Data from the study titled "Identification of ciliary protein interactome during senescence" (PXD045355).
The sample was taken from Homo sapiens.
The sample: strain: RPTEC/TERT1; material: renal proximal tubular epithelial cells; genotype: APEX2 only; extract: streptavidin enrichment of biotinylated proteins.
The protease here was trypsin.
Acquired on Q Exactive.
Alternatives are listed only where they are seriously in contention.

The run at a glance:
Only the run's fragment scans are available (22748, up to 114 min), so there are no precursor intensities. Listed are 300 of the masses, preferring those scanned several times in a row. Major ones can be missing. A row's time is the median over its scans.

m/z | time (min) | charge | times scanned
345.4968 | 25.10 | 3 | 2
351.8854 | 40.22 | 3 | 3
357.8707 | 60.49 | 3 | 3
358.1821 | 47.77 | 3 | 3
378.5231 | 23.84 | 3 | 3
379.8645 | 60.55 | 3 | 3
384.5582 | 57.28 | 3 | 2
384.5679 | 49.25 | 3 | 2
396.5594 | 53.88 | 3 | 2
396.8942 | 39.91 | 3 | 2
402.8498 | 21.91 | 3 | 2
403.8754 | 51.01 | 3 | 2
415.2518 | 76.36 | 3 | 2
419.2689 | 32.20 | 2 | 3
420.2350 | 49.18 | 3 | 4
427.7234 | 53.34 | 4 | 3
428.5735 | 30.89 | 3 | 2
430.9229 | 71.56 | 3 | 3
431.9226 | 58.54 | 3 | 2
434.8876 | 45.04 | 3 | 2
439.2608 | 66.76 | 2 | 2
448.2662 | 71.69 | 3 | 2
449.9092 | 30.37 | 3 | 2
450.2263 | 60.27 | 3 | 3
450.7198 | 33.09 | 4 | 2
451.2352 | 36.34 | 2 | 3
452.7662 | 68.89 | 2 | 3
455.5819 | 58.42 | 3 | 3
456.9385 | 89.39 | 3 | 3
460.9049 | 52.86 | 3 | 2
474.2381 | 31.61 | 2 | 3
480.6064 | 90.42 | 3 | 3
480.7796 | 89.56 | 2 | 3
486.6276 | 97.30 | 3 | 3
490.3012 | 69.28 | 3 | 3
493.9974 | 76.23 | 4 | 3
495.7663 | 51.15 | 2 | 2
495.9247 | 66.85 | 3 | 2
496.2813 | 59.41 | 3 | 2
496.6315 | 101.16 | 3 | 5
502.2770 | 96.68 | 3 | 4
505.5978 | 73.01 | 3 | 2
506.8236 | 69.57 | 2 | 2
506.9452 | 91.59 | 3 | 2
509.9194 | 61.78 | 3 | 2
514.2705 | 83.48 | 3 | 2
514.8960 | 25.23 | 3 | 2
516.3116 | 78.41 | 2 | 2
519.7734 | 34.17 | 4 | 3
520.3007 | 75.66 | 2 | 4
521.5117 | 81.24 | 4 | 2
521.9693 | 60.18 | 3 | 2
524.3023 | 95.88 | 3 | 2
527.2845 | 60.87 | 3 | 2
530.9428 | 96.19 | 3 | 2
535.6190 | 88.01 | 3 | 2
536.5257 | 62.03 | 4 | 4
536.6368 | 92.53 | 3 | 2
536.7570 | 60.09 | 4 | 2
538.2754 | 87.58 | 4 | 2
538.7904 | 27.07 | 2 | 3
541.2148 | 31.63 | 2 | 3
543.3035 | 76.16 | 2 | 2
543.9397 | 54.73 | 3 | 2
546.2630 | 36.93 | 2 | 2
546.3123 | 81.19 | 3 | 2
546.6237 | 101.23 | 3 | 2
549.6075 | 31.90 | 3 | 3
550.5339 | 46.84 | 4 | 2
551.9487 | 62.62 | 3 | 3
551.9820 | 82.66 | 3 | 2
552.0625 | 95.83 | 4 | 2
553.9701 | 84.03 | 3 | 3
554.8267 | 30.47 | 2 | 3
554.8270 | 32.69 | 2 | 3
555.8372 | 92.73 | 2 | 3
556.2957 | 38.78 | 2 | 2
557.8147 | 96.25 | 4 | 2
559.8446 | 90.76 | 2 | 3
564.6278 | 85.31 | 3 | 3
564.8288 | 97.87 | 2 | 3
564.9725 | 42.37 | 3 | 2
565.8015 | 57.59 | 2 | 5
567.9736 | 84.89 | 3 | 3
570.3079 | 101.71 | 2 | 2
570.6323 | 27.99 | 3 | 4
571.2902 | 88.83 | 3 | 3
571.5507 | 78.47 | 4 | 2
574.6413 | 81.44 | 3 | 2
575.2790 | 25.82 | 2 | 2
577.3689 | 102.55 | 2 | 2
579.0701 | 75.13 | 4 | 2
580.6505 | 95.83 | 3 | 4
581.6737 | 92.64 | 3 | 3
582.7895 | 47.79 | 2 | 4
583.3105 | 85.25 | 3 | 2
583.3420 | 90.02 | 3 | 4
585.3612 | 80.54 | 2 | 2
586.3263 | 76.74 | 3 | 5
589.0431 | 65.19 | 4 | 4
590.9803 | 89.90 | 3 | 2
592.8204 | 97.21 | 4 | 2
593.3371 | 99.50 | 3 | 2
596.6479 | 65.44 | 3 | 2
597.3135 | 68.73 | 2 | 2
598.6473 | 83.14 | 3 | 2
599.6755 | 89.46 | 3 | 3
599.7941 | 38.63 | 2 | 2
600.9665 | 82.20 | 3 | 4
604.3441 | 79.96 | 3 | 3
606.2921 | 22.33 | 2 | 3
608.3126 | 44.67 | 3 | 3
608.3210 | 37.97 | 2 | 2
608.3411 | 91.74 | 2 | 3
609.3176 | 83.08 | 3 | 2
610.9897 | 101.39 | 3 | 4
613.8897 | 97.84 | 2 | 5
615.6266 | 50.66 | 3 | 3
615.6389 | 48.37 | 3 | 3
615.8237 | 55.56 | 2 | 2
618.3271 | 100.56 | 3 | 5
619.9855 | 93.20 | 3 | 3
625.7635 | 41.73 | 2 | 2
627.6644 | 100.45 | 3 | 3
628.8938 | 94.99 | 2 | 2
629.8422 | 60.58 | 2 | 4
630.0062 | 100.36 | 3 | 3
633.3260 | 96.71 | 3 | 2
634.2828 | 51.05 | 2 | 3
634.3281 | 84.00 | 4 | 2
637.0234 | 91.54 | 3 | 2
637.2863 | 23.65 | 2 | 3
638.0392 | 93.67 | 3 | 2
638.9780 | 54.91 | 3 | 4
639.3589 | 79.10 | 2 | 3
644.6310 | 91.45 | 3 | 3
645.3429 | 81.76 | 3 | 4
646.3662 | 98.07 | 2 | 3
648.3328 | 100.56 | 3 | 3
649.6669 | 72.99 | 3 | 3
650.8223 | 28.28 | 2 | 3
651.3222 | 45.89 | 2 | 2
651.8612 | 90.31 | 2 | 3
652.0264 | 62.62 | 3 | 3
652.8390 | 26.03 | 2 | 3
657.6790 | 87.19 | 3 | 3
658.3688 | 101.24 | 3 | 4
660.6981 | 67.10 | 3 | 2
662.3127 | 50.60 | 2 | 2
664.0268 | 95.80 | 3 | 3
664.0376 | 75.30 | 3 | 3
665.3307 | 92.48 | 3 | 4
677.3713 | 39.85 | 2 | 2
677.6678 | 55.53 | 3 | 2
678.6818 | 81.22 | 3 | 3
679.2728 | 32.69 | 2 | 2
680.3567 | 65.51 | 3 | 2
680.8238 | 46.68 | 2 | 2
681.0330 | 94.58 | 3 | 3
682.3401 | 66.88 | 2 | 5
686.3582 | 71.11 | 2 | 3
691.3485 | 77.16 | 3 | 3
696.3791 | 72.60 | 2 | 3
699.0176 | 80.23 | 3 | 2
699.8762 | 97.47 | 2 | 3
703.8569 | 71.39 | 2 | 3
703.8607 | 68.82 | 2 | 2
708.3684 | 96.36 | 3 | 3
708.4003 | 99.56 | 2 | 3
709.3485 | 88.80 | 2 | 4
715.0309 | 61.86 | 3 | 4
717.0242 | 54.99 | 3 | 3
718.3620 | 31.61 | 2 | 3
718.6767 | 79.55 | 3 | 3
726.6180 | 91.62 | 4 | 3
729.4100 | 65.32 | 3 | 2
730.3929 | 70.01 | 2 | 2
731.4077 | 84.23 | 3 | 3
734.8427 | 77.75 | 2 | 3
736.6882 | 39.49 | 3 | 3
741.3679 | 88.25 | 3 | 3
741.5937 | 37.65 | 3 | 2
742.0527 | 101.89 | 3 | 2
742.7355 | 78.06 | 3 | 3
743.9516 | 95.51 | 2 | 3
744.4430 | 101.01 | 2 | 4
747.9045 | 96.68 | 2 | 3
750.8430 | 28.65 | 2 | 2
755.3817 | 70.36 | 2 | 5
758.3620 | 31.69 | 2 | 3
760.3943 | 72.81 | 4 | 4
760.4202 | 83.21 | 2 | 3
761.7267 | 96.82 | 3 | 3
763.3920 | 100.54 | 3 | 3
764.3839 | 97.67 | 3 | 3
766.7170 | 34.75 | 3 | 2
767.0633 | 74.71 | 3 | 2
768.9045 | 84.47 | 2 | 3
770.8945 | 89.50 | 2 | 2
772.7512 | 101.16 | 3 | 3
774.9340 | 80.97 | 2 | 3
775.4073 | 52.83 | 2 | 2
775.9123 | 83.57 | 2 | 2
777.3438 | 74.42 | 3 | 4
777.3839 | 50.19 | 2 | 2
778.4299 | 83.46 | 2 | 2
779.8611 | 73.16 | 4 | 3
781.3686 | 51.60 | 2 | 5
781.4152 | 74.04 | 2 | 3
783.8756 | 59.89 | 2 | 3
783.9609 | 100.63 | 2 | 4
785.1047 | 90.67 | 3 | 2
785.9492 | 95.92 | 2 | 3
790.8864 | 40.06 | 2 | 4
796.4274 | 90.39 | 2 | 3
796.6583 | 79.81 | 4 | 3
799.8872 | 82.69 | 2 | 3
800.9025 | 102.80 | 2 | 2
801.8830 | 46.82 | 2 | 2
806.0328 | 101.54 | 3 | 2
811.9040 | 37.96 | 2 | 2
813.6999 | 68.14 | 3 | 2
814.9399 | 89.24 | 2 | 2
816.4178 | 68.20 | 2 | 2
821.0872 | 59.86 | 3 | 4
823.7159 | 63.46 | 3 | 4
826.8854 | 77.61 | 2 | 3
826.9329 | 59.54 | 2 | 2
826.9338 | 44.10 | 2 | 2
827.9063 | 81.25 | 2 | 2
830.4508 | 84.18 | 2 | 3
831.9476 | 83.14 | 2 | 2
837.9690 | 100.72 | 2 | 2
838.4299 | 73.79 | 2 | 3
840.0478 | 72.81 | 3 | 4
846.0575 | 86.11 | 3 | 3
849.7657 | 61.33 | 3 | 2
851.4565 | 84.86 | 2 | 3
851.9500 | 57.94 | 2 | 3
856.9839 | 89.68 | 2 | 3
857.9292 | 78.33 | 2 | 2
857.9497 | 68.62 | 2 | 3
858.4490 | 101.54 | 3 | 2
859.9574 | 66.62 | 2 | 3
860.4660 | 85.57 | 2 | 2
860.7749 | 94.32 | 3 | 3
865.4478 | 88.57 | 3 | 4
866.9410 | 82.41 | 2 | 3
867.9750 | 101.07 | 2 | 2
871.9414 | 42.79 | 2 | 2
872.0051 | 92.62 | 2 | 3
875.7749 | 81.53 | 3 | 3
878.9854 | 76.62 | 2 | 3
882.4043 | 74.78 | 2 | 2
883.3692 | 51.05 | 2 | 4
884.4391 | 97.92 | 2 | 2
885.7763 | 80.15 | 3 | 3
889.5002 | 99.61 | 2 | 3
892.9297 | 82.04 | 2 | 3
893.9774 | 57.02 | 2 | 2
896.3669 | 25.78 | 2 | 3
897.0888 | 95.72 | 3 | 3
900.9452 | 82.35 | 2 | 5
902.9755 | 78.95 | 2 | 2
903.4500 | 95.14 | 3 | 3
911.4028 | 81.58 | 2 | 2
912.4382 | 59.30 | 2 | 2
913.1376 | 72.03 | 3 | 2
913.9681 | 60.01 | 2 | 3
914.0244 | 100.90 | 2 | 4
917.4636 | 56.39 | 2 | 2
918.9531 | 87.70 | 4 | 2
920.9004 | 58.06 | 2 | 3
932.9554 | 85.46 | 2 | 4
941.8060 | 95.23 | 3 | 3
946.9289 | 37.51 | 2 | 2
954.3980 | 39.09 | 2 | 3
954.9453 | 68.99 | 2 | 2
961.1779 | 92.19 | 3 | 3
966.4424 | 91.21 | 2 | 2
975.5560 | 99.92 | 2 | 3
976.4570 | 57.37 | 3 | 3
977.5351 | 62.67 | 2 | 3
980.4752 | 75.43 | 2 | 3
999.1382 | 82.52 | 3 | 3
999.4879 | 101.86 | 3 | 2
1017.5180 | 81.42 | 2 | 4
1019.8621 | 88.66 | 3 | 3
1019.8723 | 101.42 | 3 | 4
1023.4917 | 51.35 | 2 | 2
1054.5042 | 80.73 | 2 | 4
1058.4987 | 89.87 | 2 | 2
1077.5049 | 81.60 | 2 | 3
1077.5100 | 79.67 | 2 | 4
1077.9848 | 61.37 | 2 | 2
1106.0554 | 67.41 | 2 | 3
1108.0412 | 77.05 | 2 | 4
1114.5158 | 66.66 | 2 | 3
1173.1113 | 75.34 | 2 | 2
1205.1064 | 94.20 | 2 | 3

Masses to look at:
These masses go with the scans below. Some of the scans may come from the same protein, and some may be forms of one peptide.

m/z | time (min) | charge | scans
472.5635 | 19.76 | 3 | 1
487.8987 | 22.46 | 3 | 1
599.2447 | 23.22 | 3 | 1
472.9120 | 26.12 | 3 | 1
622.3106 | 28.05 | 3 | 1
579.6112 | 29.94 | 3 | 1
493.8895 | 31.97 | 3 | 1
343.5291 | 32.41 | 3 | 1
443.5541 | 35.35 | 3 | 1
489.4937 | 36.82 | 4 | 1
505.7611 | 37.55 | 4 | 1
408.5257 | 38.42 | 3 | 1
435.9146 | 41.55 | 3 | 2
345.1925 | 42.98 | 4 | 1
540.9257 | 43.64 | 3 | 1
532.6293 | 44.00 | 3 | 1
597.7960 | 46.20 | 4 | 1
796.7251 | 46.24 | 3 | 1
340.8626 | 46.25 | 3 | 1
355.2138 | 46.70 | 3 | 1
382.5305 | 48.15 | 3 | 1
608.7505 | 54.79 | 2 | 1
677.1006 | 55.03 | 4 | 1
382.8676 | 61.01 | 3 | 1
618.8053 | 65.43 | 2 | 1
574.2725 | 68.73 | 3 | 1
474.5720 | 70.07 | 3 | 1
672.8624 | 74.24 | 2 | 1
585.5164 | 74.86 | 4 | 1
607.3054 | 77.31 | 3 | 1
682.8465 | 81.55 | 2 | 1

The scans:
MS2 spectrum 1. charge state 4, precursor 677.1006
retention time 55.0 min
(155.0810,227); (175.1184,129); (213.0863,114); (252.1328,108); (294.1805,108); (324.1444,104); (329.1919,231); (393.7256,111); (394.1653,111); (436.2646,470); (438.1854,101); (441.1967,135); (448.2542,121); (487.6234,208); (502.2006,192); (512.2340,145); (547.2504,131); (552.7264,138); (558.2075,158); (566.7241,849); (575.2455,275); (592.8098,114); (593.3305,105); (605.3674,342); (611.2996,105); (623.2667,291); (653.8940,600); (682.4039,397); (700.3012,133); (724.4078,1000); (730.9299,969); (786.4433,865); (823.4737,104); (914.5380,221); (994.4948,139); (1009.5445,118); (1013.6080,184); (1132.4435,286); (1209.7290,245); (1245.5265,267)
Fragment ions: 175.1184 is y(1), 786.4433 is y(7), 393.7256 is y(7)++, 914.5380 is y(8), 1013.6080 is y(9), 1209.7290 is y(11), 605.3674 is y(11)++, 653.8940 is y(12)++, 436.2646 is y(12)+++, 682.4039 is y(13)++, 730.9299 is y(14)++, 487.6234 is y(14)+++, 324.1444 is b(2), 438.1854 is b(3), 575.2455 is b(4), 394.1653 is b(6)++, 502.2006 is b(8)++, 1132.4435 is b(9), 566.7241 is b(9)++, 1245.5265 is b(10), 623.2667 is b(10)++, 700.3012 is b(12)++, 558.2075 is b(9)-NH3++, 547.2504 is a(4), 155.0810 is PG internal, 213.0863 is PD internal, 252.1328 is PGP internal, 294.1805 is PPV internal, 448.2542 is PGPPV internal
Assignment: HWNHPDSEELPGPPVVKPQSVTVR
Estimated probability: 99%
Next best: none close
From: Wings apart-like protein homolog (WAPL, Q7Z5K2)

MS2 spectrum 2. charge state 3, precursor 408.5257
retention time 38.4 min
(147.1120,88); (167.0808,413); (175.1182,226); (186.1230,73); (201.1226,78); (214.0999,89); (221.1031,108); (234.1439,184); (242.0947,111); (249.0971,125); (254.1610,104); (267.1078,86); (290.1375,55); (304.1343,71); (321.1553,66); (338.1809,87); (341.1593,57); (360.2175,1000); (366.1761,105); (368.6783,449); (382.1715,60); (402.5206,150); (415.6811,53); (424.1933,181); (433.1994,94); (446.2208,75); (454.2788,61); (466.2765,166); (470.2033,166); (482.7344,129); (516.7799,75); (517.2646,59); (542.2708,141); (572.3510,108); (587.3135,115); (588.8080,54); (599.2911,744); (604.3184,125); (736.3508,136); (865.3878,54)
Fragment ions: 175.1182 is y(1), 338.1809 is y(2), 542.2708 is y(4), 599.2911 is y(5), 736.3508 is y(6), 368.6783 is y(6)++, 865.3878 is y(7), 433.1994 is y(7)++, 482.7344 is y(8)++, 321.1553 is y(2)-NH3, 424.1933 is y(7)-H2O++, 242.0947 is b(2)-H2O, 341.1593 is b(3)-H2O, 470.2033 is b(4)-H2O, 304.1343 is b(5)-H2O++, 402.5206 is p-H2O+++, 249.0971 is EH-H2O internal, 267.1078 is EH internal, 366.1761 is VEH internal
Assignment: QMVEHGGFYR
Estimated probability: 99%
Next best: none close
From: Cytoplasmic dynein 1 heavy chain 1 (DYNC1H1, Q14204)

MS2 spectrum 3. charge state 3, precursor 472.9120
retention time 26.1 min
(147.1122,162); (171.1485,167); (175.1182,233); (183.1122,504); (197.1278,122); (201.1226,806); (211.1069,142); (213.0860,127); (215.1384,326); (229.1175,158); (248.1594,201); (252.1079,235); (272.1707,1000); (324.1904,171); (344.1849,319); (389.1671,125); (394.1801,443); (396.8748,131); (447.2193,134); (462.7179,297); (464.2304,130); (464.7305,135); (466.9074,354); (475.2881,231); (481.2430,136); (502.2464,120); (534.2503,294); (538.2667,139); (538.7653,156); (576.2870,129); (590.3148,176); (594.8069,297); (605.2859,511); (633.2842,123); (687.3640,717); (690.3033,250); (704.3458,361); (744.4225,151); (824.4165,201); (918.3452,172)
Fragment ions: 147.1122 is y(1), 248.1594 is y(2), 475.2881 is y(4), 590.3148 is y(5), 687.3640 is y(6), 344.1849 is y(6)++, 824.4165 is y(7), 481.2430 is y(8)++, 538.2667 is y(9)++, 594.8069 is y(10)++, 396.8748 is y(10)+++, 229.1175 is b(2), 211.1069 is b(2)-H2O, 324.1904 is b(3)-H2O, 462.7179 is b(8)-H2O++, 201.1226 is a(2), 466.9074 is p-H2O+++, 213.0860 is PD internal, 252.1079 is NH internal, 389.1671 is NHH internal, 502.2464 is INHH internal, 538.7653 is y(9)++ iso1
Assignment: EVINHHPDVQTK
Estimated probability: 99%
Next best: none close
From: Terminal uridylyltransferase 7 (TUT7, Q5VYS8)

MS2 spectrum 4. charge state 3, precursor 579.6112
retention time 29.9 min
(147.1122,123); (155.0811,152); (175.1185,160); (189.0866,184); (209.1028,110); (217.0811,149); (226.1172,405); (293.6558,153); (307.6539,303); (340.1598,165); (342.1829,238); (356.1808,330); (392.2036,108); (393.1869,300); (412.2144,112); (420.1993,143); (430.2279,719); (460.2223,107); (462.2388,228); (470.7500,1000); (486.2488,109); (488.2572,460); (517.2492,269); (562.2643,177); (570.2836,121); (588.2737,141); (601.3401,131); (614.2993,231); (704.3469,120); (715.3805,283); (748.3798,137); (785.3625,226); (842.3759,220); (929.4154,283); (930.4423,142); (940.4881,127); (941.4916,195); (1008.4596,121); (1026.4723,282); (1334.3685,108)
Fragment ions: 147.1122 is y(1), 430.2279 is y(4), 785.3625 is y(7), 393.1869 is y(7)++, 842.3759 is y(8), 929.4154 is y(9), 1026.4723 is y(10), 562.2643 is y(11)++, 155.0811 is b(2), 420.1993 is b(4), 517.2492 is b(5), 614.2993 is b(6), 307.6539 is b(6)++, 356.1808 is b(7)++, 412.2144 is y(4)-H2O, 1008.4596 is y(10)-H2O, 392.2036 is a(4), 226.1172 is PQ internal
Assignment: GPQHPPPPSGPEEPGEK
Estimated probability: 99%
Next best: none close
From: Protein diaphanous homolog 3 (DIAPH3, Q9NSV4)

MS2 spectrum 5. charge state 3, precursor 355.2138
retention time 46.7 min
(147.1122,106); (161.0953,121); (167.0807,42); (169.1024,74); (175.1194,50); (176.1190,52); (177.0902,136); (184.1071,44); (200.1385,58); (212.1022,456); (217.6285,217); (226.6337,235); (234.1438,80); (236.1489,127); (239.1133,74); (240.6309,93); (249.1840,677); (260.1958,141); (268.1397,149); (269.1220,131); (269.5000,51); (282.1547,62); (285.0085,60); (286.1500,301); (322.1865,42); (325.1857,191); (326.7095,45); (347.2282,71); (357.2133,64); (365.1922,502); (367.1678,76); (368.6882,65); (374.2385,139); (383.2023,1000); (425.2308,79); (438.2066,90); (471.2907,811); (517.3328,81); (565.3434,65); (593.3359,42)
Fragment ions: 147.1122 is y(1), 260.1958 is y(2), 374.2385 is y(3), 471.2907 is y(4), 236.1489 is y(4)++, 286.1500 is b(2), 383.2023 is b(3), 240.6309 is b(4)++, 593.3359 is b(5), 357.2133 is y(3)-NH3, 268.1397 is b(2)-H2O, 269.1220 is b(2)-NH3, 365.1922 is b(3)-H2O, 565.3434 is a(5), 184.1071 is PN-CO internal, 212.1022 is PN internal, 325.1857 is LPN internal
Assignment: ERPPLPNLK
Estimated probability: 99%
Next best: none close
From: Protein diaphanous homolog 3 (DIAPH3, Q9NSV4)

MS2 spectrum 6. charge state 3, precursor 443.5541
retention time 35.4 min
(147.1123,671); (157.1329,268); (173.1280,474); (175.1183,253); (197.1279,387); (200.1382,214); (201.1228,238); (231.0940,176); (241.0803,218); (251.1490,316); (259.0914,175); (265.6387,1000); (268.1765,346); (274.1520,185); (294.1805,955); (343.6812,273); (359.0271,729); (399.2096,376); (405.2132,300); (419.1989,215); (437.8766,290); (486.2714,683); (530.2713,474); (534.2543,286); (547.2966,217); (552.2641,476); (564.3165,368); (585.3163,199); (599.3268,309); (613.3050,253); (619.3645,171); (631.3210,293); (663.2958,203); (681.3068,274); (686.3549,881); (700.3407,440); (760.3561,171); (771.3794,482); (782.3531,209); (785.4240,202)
Fragment ions: 147.1123 is y(1), 294.1805 is y(2), 552.2641 is y(4), 681.3068 is y(5), 782.3531 is y(6), 547.2966 is b(4), 274.1520 is b(4)++, 405.2132 is y(3)-H2O, 534.2543 is y(4)-H2O, 663.2958 is y(5)-H2O, 268.1765 is b(2)-NH3, 530.2713 is b(4)-NH3, 265.6387 is b(4)-NH3++, 631.3210 is b(5)-NH3, 760.3561 is b(6)-NH3, 437.8766 is p-NH3+++, 241.0803 is EE-H2O internal, 259.0914 is EE internal, 419.1989 is RFD internal
Assignment: KRFDTEEEFK
Estimated probability: 99%
Next best: none close
From: Arginine--tRNA ligase, cytoplasmic (RARS1, P54136)

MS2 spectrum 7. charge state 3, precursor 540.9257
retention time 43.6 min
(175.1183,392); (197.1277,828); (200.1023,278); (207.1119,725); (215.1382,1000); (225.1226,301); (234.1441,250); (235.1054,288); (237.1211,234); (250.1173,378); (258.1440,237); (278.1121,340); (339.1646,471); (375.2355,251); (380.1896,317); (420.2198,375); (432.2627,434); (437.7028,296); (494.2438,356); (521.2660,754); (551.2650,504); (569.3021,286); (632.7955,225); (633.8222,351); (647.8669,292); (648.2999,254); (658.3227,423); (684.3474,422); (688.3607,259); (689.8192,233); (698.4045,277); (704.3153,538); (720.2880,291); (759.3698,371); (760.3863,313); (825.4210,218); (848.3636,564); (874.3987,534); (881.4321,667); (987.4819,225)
Fragment ions: 175.1183 is y(1), 420.2198 is y(4), 521.2660 is y(5), 658.3227 is y(6), 759.3698 is y(7), 380.1896 is y(7)++, 874.3987 is y(8), 437.7028 is y(8)++, 987.4819 is y(9), 494.2438 is y(9)++, 551.2650 is y(10)++, 632.7955 is y(11)++, 689.8192 is y(12)++, 225.1226 is b(2)-H2O, 339.1646 is b(3)-H2O, 215.1382 is a(2), 250.1173 is NY-CO internal, 278.1121 is NY internal
Assignment: ELNYNLDTHTSTGR
Estimated probability: 99%
Next best: none close
From: Protein diaphanous homolog 3 (DIAPH3, Q9NSV4)

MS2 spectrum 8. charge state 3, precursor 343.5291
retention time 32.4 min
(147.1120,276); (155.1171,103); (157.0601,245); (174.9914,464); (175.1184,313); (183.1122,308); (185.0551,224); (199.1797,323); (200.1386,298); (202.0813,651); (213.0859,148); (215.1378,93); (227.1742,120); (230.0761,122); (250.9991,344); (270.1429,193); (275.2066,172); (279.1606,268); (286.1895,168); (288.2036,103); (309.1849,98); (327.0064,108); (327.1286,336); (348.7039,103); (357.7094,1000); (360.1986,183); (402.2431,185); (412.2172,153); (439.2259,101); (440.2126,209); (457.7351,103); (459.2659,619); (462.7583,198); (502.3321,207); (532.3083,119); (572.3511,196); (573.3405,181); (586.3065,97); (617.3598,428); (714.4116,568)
Fragment ions: 147.1120 is y(1), 275.2066 is y(2), 502.3321 is y(4), 617.3598 is y(5), 309.1849 is y(5)++, 714.4116 is y(6), 357.7094 is y(6)++, 202.0813 is b(2), 412.2172 is b(4), 348.7039 is y(6)-H2O++, 462.7583 is y(8)-NH3++, 185.0551 is b(2)-NH3, 213.0859 is PD internal, 230.0761 is DN internal, 327.1286 is PDN internal, 440.2126 is NLPD internal
Assignment: SNLPDNLKK
Estimated probability: 99%
Next best: none close
From: Cytoplasmic dynein 1 heavy chain 1 (DYNC1H1, Q14204)

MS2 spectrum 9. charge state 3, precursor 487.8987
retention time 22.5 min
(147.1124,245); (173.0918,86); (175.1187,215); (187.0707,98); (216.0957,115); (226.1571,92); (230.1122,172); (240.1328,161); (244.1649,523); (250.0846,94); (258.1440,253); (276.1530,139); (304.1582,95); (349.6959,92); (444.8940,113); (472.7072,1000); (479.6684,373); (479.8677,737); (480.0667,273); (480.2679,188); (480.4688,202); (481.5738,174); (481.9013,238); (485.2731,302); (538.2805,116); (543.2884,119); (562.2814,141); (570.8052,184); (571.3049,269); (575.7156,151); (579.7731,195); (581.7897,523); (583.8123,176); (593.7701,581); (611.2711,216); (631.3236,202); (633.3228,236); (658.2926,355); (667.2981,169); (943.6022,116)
Fragment ions: 147.1124 is y(1), 276.1530 is y(2), 472.7072 is b(7)++, 593.7701 is b(9)++, 658.2926 is b(10)++, 258.1440 is y(2)-H2O, 579.7731 is y(9)-H2O++, 481.9013 is p-H2O+++
Assignment: ERREEEDIEEK
Estimated probability: 90%
Next best: none close
From: Protein diaphanous homolog 3 (DIAPH3, Q9NSV4)

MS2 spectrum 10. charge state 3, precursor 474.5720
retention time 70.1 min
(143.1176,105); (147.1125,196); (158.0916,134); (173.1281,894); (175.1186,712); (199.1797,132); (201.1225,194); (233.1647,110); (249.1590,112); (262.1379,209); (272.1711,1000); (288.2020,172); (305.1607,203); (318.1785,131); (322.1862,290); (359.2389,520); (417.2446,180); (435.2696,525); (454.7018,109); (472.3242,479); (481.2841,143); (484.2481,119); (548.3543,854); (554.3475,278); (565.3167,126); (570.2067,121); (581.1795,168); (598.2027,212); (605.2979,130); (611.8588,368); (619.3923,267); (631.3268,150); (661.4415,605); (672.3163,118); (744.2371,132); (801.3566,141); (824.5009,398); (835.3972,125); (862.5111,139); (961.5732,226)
Fragment ions: 175.1186 is y(1), 322.1862 is y(2), 435.2696 is y(3), 548.3543 is y(4), 661.4415 is y(5), 824.5009 is y(6), 481.2841 is y(7)++, 598.2027 is b(5), 158.0916 is y(1)-NH3, 305.1607 is y(2)-NH3, 581.1795 is b(5)-NH3, 744.2371 is b(6)-NH3, 570.2067 is a(5)
Assignment: C(+57.02)DANHYIILFR
Estimated probability: 99%
Next best: none close
From: Calmodulin-regulated spectrin-associated protein 1 (CAMSAP1, Q5T5Y3)
Probably co-isolated: KADVEEEFLALR, 3+, precursor 473.92. Ions: 288.2020 is y(2), 359.2389 is y(3), 472.3242 is y(4), 619.3923 is y(5), 672.3163 is b(6), 801.3566 is b(7)

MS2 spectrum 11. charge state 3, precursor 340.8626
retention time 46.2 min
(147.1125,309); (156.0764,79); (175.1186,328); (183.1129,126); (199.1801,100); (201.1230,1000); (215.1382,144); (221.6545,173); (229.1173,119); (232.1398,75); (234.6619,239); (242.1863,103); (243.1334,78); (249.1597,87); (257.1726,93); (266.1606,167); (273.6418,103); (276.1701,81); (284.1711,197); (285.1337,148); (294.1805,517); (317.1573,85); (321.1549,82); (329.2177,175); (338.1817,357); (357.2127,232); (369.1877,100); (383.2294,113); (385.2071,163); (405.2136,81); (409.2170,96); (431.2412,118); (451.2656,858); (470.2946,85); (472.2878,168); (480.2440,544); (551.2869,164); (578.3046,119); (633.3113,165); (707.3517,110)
Fragment ions: 147.1125 is y(1), 294.1805 is y(2), 480.2440 is y(4), 551.2869 is y(5), 242.1863 is b(2), 357.2127 is b(3), 470.2946 is b(4), 276.1701 is y(2)-H2O, 405.2136 is y(3)-H2O, 329.2177 is a(3)
Assignment: LKDIAGEFK
Estimated probability: 99%
Next best: none close
From: Atlastin-3 (ATL3, Q6DD88)

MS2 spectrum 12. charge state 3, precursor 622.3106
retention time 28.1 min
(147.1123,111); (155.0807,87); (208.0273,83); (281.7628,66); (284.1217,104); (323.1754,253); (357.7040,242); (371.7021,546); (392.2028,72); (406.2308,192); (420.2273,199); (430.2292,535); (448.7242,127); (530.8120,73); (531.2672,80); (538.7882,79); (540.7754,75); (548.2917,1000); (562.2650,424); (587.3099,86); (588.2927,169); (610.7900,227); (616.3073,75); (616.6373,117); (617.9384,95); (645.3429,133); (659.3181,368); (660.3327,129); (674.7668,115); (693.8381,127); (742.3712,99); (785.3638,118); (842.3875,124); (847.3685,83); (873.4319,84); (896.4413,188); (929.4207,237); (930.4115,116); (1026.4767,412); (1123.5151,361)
Relative to scan 4, this peptide measures about 128.10 Da heavier. Shared peaks include scan 4's y(1), y(4), y(7), y(8), y(9), y(10) and y(11)++. Moved by the same mass, divided by the ion's charge: scan 4's b(4) to 548.2917 (b(5) here), b(5) to 645.3429 (b(6) here), b(6)++ to 371.7021 (b(7)++ here), b(7)++ to 420.2273 (b(8)++ here).
Fragment ions: 147.1123 is y(1), 430.2292 is y(4), 785.3638 is y(7), 842.3875 is y(8), 929.4207 is y(9), 1026.4767 is y(10), 1123.5151 is y(11), 562.2650 is y(11)++, 610.7900 is y(12)++, 659.3181 is y(13)++, 548.2917 is b(5), 645.3429 is b(6), 323.1754 is b(6)++, 371.7021 is b(7)++, 420.2273 is b(8)++, 540.7754 is b(11)++, 531.2672 is b(5)-NH3, 616.3073 is p-H2O+++, 616.6373 is p-NH3+++, 155.0807 is GP internal, 284.1217 is GPE internal
Assignment: KGPQHPPPPSGPEEPGEK
Estimated probability: 99%
Next best: none close
From: Protein diaphanous homolog 3 (DIAPH3, Q9NSV4)

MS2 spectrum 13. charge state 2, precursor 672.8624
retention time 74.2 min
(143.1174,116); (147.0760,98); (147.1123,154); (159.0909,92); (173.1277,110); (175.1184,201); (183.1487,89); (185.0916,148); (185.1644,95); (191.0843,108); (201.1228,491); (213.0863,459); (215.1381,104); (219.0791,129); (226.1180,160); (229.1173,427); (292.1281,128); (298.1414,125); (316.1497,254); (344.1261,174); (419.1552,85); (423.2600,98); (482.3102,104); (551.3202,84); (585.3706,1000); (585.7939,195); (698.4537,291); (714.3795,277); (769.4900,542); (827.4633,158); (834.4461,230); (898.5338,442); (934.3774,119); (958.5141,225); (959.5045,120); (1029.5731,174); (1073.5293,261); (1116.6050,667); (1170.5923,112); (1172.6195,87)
Fragment ions: 175.1184 is y(1), 585.3706 is y(5), 698.4537 is y(6), 769.4900 is y(7), 898.5338 is y(8), 1029.5731 is y(9), 1116.6050 is y(10), 229.1173 is b(2), 316.1497 is b(3), 298.1414 is b(3)-H2O, 201.1228 is a(2), 191.0843 is SM-CO internal, 219.0791 is SM internal, 419.1552 is SMEA internal
Assignment: VESMEALPILSR
Estimated probability: 99%
Next best: none close
From: Calmodulin-regulated spectrin-associated protein 1 (CAMSAP1, Q5T5Y3)

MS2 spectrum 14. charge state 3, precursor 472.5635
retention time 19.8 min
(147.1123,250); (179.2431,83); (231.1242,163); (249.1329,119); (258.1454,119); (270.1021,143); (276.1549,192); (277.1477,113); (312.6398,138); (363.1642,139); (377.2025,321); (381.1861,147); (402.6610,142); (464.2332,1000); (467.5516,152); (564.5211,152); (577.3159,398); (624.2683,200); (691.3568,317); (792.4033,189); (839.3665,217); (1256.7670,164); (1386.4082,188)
Fragment ions: 147.1123 is y(1), 276.1549 is y(2), 377.2025 is y(3), 464.2332 is y(4), 577.3159 is y(5), 691.3568 is y(6), 792.4033 is y(7), 381.1861 is b(3), 624.2683 is b(5), 312.6398 is b(5)++, 363.1642 is b(6)++, 839.3665 is b(7), 258.1454 is y(2)-H2O, 249.1329 is b(2)-NH3
Assignment: KHDNETNLSTEK
Estimated probability: 99%
Next best: none close
From: Kinesin-like protein KIF1B (KIF1B, O60333)

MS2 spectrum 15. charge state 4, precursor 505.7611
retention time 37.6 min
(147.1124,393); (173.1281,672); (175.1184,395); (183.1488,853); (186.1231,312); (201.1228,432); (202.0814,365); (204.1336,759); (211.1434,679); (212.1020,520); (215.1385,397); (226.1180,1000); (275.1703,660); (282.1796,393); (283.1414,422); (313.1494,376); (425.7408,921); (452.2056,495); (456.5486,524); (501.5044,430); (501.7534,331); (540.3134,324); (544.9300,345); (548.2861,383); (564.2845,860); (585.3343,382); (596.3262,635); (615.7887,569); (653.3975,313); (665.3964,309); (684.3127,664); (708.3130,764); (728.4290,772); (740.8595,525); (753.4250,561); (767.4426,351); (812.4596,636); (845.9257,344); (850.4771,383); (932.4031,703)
Fragment ions: 147.1124 is y(1), 204.1336 is y(2), 275.1703 is y(3), 548.2861 is y(5), 708.3130 is y(6), 932.4031 is y(8), 615.7887 is y(11)++, 684.3127 is y(12)++, 456.5486 is y(12)+++, 740.8595 is y(13)++, 845.9257 is y(15)++, 564.2845 is y(15)+++, 202.0814 is b(2), 540.3134 is b(5), 653.3975 is b(6), 544.9300 is b(14)+++, 186.1231 is y(2)-H2O, 313.1494 is b(3)-NH3, 501.5044 is p-NH3++++, 173.1281 is IS-CO internal, 183.1488 is PI-CO internal, 201.1228 is IS internal, 211.1434 is PI internal, 501.7534 is p-NH3++++ iso1
Assignment: SNKPIIHNAISHC(+57.02)C(+57.02)LAGK
Estimated probability: 99%
Next best: none close
From: Calmodulin-regulated spectrin-associated protein 1 (CAMSAP1, Q5T5Y3)

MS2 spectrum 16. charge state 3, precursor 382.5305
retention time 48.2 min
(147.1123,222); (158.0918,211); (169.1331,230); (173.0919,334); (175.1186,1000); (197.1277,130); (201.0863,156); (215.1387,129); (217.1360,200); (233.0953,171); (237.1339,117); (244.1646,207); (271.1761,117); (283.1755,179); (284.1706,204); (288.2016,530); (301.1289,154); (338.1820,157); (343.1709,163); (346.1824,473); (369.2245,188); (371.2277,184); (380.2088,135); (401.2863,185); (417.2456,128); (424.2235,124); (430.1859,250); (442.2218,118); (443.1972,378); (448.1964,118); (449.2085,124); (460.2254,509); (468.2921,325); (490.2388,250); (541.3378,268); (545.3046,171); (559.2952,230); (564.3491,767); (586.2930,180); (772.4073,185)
Fragment ions: 147.1123 is y(1), 284.1706 is y(2), 559.2952 is y(4), 772.4073 is y(6), 442.2218 is y(7)-H2O++, 217.1360 is a(2), 346.1824 is a(3)
Assignment: IMENVFQHK
Estimated probability: 99%
Next best: none close
From: Terminal uridylyltransferase 7 (TUT7, Q5VYS8)

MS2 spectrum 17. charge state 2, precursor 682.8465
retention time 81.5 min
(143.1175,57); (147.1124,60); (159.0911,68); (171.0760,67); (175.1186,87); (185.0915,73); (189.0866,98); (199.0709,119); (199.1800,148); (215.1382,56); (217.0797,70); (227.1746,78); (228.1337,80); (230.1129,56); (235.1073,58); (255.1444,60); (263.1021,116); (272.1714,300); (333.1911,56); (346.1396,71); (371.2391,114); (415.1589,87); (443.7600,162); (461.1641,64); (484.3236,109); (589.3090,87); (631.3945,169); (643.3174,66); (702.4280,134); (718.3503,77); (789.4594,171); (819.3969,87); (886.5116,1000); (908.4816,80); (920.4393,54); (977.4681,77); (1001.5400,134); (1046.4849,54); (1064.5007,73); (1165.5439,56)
Fragment ions: 175.1186 is y(1), 272.1714 is y(2), 371.2391 is y(3), 484.3236 is y(4), 631.3945 is y(5), 702.4280 is y(6), 789.4594 is y(7), 886.5116 is y(8), 443.7600 is y(8)++, 1001.5400 is y(9), 217.0797 is b(2), 255.1444 is y(2)-NH3, 199.0709 is b(2)-H2O, 346.1396 is b(3)-H2O, 461.1641 is b(4)-H2O, 189.0866 is a(2), 185.0915 is PS internal, 235.1073 is SF internal, 263.1021 is FD internal
Assignment: ESFDPSAFLVPR
Estimated probability: 99%
Next best: none close
From: Ubiquitin carboxyl-terminal hydrolase 32 (USP32, Q8NFA0) (or a close relative)

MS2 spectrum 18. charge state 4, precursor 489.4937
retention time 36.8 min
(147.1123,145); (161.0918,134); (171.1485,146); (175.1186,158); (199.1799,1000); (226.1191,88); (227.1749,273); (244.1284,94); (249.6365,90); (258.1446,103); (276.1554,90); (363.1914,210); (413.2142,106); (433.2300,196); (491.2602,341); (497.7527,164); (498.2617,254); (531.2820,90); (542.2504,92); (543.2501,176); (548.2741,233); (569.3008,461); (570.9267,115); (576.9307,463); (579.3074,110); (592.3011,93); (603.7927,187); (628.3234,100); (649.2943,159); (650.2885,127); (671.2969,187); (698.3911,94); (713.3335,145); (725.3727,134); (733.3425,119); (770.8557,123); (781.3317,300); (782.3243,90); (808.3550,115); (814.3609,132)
Fragment ions: 147.1123 is y(1), 276.1554 is y(2), 413.2142 is y(3), 542.2504 is y(4), 671.2969 is y(5), 808.3550 is y(6), 649.2943 is y(10)++, 713.3335 is y(11)++, 770.8557 is y(12)++, 814.3609 is y(13)++, 543.2501 is y(13)+++, 576.9307 is y(14)+++, 227.1749 is b(2), 258.1446 is y(2)-H2O, 199.1799 is a(2), 244.1284 is DK internal
Assignment: LITSDKVENFHEEHEK
Estimated probability: 99%
Next best: none close
From: Wings apart-like protein homolog (WAPL, Q7Z5K2)

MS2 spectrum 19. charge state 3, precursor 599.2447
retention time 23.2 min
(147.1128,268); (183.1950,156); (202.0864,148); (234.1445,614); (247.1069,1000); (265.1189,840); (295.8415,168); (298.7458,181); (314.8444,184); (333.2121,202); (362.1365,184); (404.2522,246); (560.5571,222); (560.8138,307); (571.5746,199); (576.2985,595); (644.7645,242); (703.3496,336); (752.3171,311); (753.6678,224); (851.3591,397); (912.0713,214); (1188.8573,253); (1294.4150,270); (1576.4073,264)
Fragment ions: 147.1128 is y(1), 234.1445 is y(2), 333.2121 is y(3), 404.2522 is y(4), 576.2985 is y(6), 851.3591 is y(8), 644.7645 is y(12)++, 752.3171 is y(14)++, 362.1365 is b(3)-H2O, 265.1189 is a(2)
Assignment: EYSQHNGEDC(+57.02)GDAVSK
Estimated probability: 99%
Next best: none close
From: Calmodulin-regulated spectrin-associated protein 1 (CAMSAP1, Q5T5Y3)

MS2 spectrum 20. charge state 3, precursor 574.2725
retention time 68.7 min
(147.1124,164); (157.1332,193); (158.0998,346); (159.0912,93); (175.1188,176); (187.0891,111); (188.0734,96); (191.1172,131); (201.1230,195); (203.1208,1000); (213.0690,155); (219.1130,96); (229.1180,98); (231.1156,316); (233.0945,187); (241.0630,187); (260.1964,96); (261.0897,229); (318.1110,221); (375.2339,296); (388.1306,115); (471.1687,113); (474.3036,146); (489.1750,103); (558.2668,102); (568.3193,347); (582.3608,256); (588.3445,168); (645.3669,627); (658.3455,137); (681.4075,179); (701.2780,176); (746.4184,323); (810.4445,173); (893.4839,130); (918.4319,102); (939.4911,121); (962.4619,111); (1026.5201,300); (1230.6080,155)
Fragment ions: 147.1124 is y(1), 260.1964 is y(2), 568.3193 is y(5), 681.4075 is y(6), 810.4445 is y(7), 939.4911 is y(8), 1026.5201 is y(9), 1230.6080 is y(11), 231.1156 is b(2), 203.1208 is a(2), 318.1110 is MEG internal
Assignment: MVMEGFSEEIGNHLK
Estimated probability: 99%
Next best: none close
From: Kinesin-like protein KIF1B (KIF1B, O60333)

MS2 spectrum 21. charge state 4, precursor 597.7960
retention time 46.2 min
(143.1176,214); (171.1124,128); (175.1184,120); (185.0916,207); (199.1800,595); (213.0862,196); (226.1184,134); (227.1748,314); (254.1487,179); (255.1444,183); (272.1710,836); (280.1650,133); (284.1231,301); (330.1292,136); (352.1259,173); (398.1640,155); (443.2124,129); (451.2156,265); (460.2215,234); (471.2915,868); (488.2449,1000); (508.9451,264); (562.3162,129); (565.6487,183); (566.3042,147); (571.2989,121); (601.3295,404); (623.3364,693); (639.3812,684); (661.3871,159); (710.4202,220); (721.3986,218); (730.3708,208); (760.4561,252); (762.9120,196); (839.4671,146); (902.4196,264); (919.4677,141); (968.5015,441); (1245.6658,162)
Fragment ions: 175.1184 is y(1), 272.1710 is y(2), 488.2449 is y(4), 601.3295 is y(5), 730.3708 is y(6), 902.4196 is y(8), 213.0862 is b(2), 284.1231 is b(3), 255.1444 is y(2)-NH3, 185.0916 is a(2), 398.1640 is PQGD internal
Assignment: DPALC(+57.02)QHKPLTPQGDELSEPR
Estimated probability: 90%
Next best: none close
From: Ubiquitin carboxyl-terminal hydrolase 32 (USP32, Q8NFA0)

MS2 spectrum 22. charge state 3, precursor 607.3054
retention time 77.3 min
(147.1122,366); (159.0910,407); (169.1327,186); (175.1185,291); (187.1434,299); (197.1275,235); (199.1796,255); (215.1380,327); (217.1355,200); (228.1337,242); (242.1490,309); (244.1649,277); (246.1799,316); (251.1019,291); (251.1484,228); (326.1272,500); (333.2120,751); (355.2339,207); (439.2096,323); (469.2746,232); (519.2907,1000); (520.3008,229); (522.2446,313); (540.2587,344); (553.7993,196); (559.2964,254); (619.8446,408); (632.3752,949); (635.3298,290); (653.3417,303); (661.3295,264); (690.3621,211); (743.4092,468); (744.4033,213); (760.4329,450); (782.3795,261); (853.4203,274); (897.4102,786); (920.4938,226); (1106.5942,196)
Fragment ions: 147.1122 is y(1), 246.1799 is y(2), 333.2120 is y(3), 519.2907 is y(4), 632.3752 is y(5), 760.4329 is y(6), 326.1272 is b(3), 439.2096 is b(4), 540.2587 is b(5), 653.3417 is b(6), 782.3795 is b(7), 897.4102 is b(8), 743.4092 is y(6)-NH3, 522.2446 is b(5)-H2O, 635.3298 is b(6)-H2O, 187.1434 is LT-CO internal, 197.1275 is LT-H2O internal, 215.1380 is LT internal, 242.1490 is QI internal, 251.1484 is HL internal, 159.0910 is imm W
Assignment: MGHLTLEDYQIWSVK
Estimated probability: 99%
Next best: none close
From: Ubiquitin carboxyl-terminal hydrolase 32 (USP32, Q8NFA0)

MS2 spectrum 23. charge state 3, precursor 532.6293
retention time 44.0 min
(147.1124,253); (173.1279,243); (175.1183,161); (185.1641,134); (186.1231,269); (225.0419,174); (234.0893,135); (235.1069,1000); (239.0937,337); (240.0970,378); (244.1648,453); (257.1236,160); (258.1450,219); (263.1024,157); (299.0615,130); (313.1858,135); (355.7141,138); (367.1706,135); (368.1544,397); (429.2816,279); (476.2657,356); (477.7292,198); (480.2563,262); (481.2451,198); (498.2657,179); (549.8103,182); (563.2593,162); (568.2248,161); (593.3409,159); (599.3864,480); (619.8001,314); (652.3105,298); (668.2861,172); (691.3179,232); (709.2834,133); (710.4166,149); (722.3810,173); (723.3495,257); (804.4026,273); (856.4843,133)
Fragment ions: 147.1124 is y(1), 244.1648 is y(2), 429.2816 is y(4), 599.3864 is y(6), 856.4843 is y(8), 549.8103 is y(10)++, 257.1236 is b(2), 498.2657 is b(4), 710.4166 is y(7)-NH3, 355.7141 is y(7)-NH3++, 240.0970 is b(2)-NH3, 367.1706 is b(3)-H2O, 368.1544 is b(3)-NH3, 480.2563 is b(4)-H2O, 593.3409 is b(5)-H2O, 722.3810 is b(6)-H2O, 186.1231 is GK internal
Assignment: QQQILEEQGLGKPK
Estimated probability: 99%
Next best: none close
From: Calmodulin-regulated spectrin-associated protein 1 (CAMSAP1, Q5T5Y3)

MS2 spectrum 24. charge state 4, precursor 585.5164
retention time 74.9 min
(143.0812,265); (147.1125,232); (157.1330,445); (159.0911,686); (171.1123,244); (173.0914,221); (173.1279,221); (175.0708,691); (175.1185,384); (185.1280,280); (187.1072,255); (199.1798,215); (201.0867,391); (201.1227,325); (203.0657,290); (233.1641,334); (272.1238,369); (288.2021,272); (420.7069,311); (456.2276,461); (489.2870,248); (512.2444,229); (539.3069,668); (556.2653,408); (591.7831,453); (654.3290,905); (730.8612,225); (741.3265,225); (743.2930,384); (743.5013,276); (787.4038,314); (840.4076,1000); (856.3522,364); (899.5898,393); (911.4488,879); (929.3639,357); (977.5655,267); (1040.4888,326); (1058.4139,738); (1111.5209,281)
Fragment ions: 175.1185 is y(1), 288.2021 is y(2), 539.3069 is y(4), 654.3290 is y(5), 840.4076 is y(6), 420.7069 is y(6)++, 911.4488 is y(7), 456.2276 is y(7)++, 1040.4888 is y(8), 1111.5209 is y(9), 556.2653 is y(9)++, 591.7831 is y(10)++, 203.0657 is b(2), 743.2930 is b(7), 929.3639 is b(8), 1058.4139 is b(9), 175.0708 is a(2), 143.0812 is AA internal, 171.1123 is VA internal, 173.0914 is AE-CO internal, 201.0867 is AE internal, 272.1238 is AAE internal, 159.0911 is imm W
Assignment: DSDGRPDWEVAAEAWDNHLR
Estimated probability: 99%
Next best: none close
From: Ubiquitin carboxyl-terminal hydrolase 32 (USP32, Q8NFA0) (or a close relative)

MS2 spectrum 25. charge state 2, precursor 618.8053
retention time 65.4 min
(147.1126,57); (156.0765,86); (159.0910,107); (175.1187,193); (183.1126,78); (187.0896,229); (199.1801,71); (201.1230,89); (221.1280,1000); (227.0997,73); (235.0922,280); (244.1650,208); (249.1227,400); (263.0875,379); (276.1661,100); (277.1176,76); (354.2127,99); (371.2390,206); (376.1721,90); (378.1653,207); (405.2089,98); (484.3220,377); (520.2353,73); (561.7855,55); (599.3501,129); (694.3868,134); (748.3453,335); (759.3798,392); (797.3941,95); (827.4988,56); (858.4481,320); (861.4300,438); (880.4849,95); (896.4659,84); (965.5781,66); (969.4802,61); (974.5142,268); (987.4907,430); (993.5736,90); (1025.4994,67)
Fragment ions: 175.1187 is y(1), 276.1661 is y(2), 405.2089 is y(3), 520.2353 is y(4), 748.3453 is y(6), 861.4300 is y(7), 974.5142 is y(8), 263.0875 is b(2), 376.1721 is b(3), 235.0922 is a(2)
Assignment: MMILEVDETR
Estimated probability: 90%
Next best: none close
From: Protein diaphanous homolog 3 (DIAPH3, Q9NSV4)
Probably co-isolated: TFEVC(+57.02)DLPVR, 2+, precursor 618.31. Ions: 249.1227 is b(2), 371.2390 is y(3), 378.1653 is b(3), 484.3220 is y(4), 599.3501 is y(5), 759.3798 is y(6), 858.4481 is y(7), 987.4907 is y(8)

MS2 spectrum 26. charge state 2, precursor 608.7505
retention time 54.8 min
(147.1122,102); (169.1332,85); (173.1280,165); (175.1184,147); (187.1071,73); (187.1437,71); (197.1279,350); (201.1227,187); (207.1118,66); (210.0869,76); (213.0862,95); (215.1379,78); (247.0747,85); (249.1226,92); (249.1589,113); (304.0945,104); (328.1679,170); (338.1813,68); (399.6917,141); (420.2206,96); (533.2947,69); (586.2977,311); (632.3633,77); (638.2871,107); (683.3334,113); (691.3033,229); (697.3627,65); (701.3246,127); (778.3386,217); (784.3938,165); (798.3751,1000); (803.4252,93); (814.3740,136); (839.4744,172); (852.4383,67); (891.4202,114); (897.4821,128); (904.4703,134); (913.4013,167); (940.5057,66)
Fragment ions: 175.1184 is y(1), 338.1813 is y(2), 586.2977 is y(4), 701.3246 is y(5), 798.3751 is y(6), 399.6917 is y(6)++, 913.4013 is y(7), 304.0945 is b(3)
Assignment: DGMDPDFTYR
Estimated probability: 99%
Next best: none close
From: Protein diaphanous homolog 3 (DIAPH3, Q9NSV4)
Probably co-isolated: DLKPDNMLISNEGHIK, 3+, precursor 608.65. Ions: 147.1122 is y(1), 683.3334 is b(6), 697.3627 is y(6), 784.3938 is y(7), 814.3740 is b(7), 897.4821 is y(8)

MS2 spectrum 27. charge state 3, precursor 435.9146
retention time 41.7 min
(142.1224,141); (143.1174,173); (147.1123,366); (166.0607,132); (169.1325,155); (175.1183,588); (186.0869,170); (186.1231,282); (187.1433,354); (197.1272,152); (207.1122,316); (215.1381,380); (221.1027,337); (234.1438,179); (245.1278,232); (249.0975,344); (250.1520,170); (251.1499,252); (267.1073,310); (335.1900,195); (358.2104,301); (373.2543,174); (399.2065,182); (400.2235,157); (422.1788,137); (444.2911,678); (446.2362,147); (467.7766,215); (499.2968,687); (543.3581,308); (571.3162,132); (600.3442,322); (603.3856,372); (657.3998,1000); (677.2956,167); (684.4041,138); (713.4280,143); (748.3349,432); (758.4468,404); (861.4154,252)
Fragment ions: 147.1123 is y(1), 234.1438 is y(2), 335.1900 is y(3), 571.3162 is y(5), 684.4041 is y(6), 467.7766 is y(8)++
Assignment: SGNLHLIHVTSK
Estimated probability: 90%
Next best: none close
From: Kinetochore-associated protein 1 (KNTC1, P50748)

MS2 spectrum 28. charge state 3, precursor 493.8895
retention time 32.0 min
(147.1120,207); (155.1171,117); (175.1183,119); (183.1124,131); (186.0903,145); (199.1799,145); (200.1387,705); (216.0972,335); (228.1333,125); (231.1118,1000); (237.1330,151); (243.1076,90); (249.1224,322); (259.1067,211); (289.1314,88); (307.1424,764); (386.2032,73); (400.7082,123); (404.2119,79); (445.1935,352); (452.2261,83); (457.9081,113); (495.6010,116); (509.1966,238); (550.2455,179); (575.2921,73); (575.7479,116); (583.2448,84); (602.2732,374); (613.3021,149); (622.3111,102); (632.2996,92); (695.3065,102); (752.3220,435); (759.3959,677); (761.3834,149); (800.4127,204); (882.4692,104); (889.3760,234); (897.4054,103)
Fragment ions: 147.1120 is y(1), 307.1424 is y(2), 509.1966 is y(4), 695.3065 is y(6), 752.3220 is y(7), 889.3760 is y(8), 445.1935 is y(8)++, 602.2732 is y(11)++, 289.1314 is y(2)-H2O, 550.2455 is y(10)-NH3++, 259.1067 is b(2)-H2O, 249.1224 is a(2), 452.2261 is SQVH internal
Assignment: EFSQVHGSVSDC(+57.02)K
Estimated probability: 99%
Next best: none close
From: Kinesin-like protein KIF1B (KIF1B, O60333)

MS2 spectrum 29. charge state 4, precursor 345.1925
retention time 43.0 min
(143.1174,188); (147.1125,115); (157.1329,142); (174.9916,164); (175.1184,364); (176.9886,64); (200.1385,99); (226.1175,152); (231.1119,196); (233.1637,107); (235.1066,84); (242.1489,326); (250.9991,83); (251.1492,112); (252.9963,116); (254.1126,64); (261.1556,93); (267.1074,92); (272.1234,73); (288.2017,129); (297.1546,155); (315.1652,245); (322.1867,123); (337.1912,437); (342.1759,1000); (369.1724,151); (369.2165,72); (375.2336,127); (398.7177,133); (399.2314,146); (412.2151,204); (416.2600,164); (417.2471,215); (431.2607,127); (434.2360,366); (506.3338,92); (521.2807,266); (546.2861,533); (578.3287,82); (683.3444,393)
Fragment ions: 175.1184 is y(1), 417.2471 is y(3), 546.2861 is y(4), 683.3444 is y(5), 342.1759 is y(5)++, 398.7177 is y(6)++, 434.2360 is y(7)++, 200.1385 is b(2), 315.1652 is b(3), 412.2151 is b(4), 399.2314 is y(3)-H2O, 297.1546 is b(3)-H2O, 251.1492 is LH internal, 267.1074 is HE internal, 322.1867 is ALH internal
Assignment: AKDPVALHELER
Estimated probability: 98%
Next best: none close
From: Calmodulin-regulated spectrin-associated protein 1 (CAMSAP1, Q5T5Y3)

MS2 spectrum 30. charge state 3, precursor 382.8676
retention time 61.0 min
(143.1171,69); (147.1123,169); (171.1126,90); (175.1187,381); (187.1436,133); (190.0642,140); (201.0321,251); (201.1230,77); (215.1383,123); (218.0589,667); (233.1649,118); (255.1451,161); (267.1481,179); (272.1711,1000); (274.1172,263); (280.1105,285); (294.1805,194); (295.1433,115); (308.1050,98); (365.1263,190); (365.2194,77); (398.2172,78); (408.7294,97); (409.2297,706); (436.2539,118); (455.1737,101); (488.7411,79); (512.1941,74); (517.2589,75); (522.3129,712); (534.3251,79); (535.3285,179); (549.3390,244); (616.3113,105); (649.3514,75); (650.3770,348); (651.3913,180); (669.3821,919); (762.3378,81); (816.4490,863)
Fragment ions: 175.1187 is y(1), 272.1711 is y(2), 409.2297 is y(3), 522.3129 is y(4), 669.3821 is y(5), 816.4490 is y(6), 408.7294 is y(6)++, 488.7411 is y(7)++, 517.2589 is y(8)++, 171.1126 is b(2), 255.1451 is y(2)-NH3, 143.1171 is a(2), 190.0642 is GC(+57.02)-CO internal, 218.0589 is GC(+57.02) internal, 267.1481 is FF-CO internal, 280.1105 is C(+57.02)F-CO internal, 295.1433 is FF internal, 308.1050 is C(+57.02)F internal, 365.1263 is GC(+57.02)F internal, 398.2172 is FLH internal, 455.1737 is C(+57.02)FF internal, 512.1941 is GC(+57.02)FF internal
Assignment: IGC(+57.02)FFLHPR
Estimated probability: 99%
Next best: none close
From: E3 SUMO-protein ligase ZNF451 (ZNF451, Q9Y4E5)

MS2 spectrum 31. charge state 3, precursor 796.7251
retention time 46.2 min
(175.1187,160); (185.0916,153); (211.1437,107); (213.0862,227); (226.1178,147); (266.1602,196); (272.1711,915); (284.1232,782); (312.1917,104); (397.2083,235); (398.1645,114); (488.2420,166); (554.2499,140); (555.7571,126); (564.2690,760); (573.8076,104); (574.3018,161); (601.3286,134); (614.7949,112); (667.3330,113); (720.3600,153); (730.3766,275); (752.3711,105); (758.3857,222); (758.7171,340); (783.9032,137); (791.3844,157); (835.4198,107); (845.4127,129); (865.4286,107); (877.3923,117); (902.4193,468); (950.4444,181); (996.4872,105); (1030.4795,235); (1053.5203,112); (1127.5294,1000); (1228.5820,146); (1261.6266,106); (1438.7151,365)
The same neutral mass as scan 21, in a different charge state and at about the same time. The peaks in common include that scan's b(2), b(3), y(1), y(2), y(4), y(5), y(6) and y(8).
Fragment ions: 175.1187 is y(1), 272.1711 is y(2), 488.2420 is y(4), 601.3286 is y(5), 730.3766 is y(6), 902.4193 is y(8), 1030.4795 is y(9), 1127.5294 is y(10), 564.2690 is y(10)++, 1228.5820 is y(11), 614.7949 is y(11)++, 1438.7151 is y(13), 783.9032 is y(14)++, 996.4872 is y(17)++, 758.3857 is y(20)+++, 213.0862 is b(2), 284.1232 is b(3), 397.2083 is b(4), 950.4444 is b(8), 1261.6266 is b(11), 555.7571 is y(10)-NH3++, 185.0916 is a(2), 211.1437 is PL internal, 226.1178 is PQ internal, 266.1602 is HK internal, 312.1917 is PLT internal, 398.1645 is PQGD internal, 554.2499 is C(+57.02)QHK internal, 758.7171 is y(20)+++ iso1
Assignment: DPALC(+57.02)QHKPLTPQGDELSEPR
Estimated probability: 99%
Next best: none close
From: Ubiquitin carboxyl-terminal hydrolase 32 (USP32, Q8NFA0)

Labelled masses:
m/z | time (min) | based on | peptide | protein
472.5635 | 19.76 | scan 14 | KHDNETNLSTEK | KIF1B
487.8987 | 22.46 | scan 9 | ERREEEDIEEK | DIAPH3
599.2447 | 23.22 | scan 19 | EYSQHNGEDC(+57.02)GDAVSK | CAMSAP1
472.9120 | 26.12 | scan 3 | EVINHHPDVQTK | TUT7
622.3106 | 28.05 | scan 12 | KGPQHPPPPSGPEEPGEK | DIAPH3
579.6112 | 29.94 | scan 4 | GPQHPPPPSGPEEPGEK | DIAPH3
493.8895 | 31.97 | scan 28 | EFSQVHGSVSDC(+57.02)K | KIF1B
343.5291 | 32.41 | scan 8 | SNLPDNLKK | DYNC1H1
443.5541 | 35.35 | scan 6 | KRFDTEEEFK | RARS1
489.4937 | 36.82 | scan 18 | LITSDKVENFHEEHEK | WAPL
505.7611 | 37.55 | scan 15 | SNKPIIHNAISHC(+57.02)C(+57.02)LAGK | CAMSAP1
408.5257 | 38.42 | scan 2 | QMVEHGGFYR | DYNC1H1
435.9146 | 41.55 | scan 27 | SGNLHLIHVTSK | KNTC1
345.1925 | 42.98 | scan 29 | AKDPVALHELER | CAMSAP1
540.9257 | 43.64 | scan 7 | ELNYNLDTHTSTGR | DIAPH3
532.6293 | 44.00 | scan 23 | QQQILEEQGLGKPK | CAMSAP1
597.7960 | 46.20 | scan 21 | DPALC(+57.02)QHKPLTPQGDELSEPR | USP32
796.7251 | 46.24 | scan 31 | DPALC(+57.02)QHKPLTPQGDELSEPR | USP32
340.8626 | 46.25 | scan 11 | LKDIAGEFK | ATL3
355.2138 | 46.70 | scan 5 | ERPPLPNLK | DIAPH3
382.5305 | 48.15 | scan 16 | IMENVFQHK | TUT7
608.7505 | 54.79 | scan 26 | DGMDPDFTYR | DIAPH3
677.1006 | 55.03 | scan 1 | HWNHPDSEELPGPPVVKPQSVTVR | WAPL
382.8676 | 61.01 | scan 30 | IGC(+57.02)FFLHPR | ZNF451
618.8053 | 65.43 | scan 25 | MMILEVDETR | DIAPH3
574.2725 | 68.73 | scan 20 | MVMEGFSEEIGNHLK | KIF1B
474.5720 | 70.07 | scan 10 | C(+57.02)DANHYIILFR | CAMSAP1
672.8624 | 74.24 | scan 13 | VESMEALPILSR | CAMSAP1
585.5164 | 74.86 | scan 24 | DSDGRPDWEVAAEAWDNHLR | USP32 (or a close relative)
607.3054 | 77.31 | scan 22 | MGHLTLEDYQIWSVK | USP32
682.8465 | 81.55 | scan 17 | ESFDPSAFLVPR | USP32 (or a close relative)

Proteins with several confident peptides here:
- Scans 1 and 18: 2 peptides of Wings apart-like protein homolog (WAPL, Q7Z5K2). These scans cover residues 163-178 and 559-582 of its 1190 residues.
- Scans 2 and 8: 2 peptides of Cytoplasmic dynein 1 heavy chain 1 (DYNC1H1, Q14204). These scans cover residues 2026-2034 and 2685-2694 of its 4646 residues.
- Scans 3 and 16: 2 peptides of Terminal uridylyltransferase 7 (TUT7, Q5VYS8). These scans cover residues 322-330 and 656-667 of its 1495 residues.
- Scans 4, 5, 7, 9, 12, 25 and 26: 7 peptides of Protein diaphanous homolog 3 (DIAPH3, Q9NSV4). These scans cover residues 39-56, 86-94, 473-482, 692-702, 739-748 and 1135-1148 of its 1193 residues.
- Scans 10, 13, 15, 19, 23 and 29: 6 peptides of Calmodulin-regulated spectrin-associated protein 1 (CAMSAP1, Q5T5Y3). These scans cover residues 938-953, 987-998, 1349-1362, 1425-1436, 1474-1491 and 1507-1517 of its 1602 residues.
- Scans 14, 20 and 28: 3 peptides of Kinesin-like protein KIF1B (KIF1B, O60333). These scans cover residues 229-240, 1098-1112 and 1596-1608 of its 1816 residues.
- Scans 17, 21, 22, 24 and 31: 4 peptides of Ubiquitin carboxyl-terminal hydrolase 32 (USP32, Q8NFA0). These scans cover residues 331-345, 854-873 and 1304-1336 of its 1604 residues. 2 of the peptides could also come from a close relative.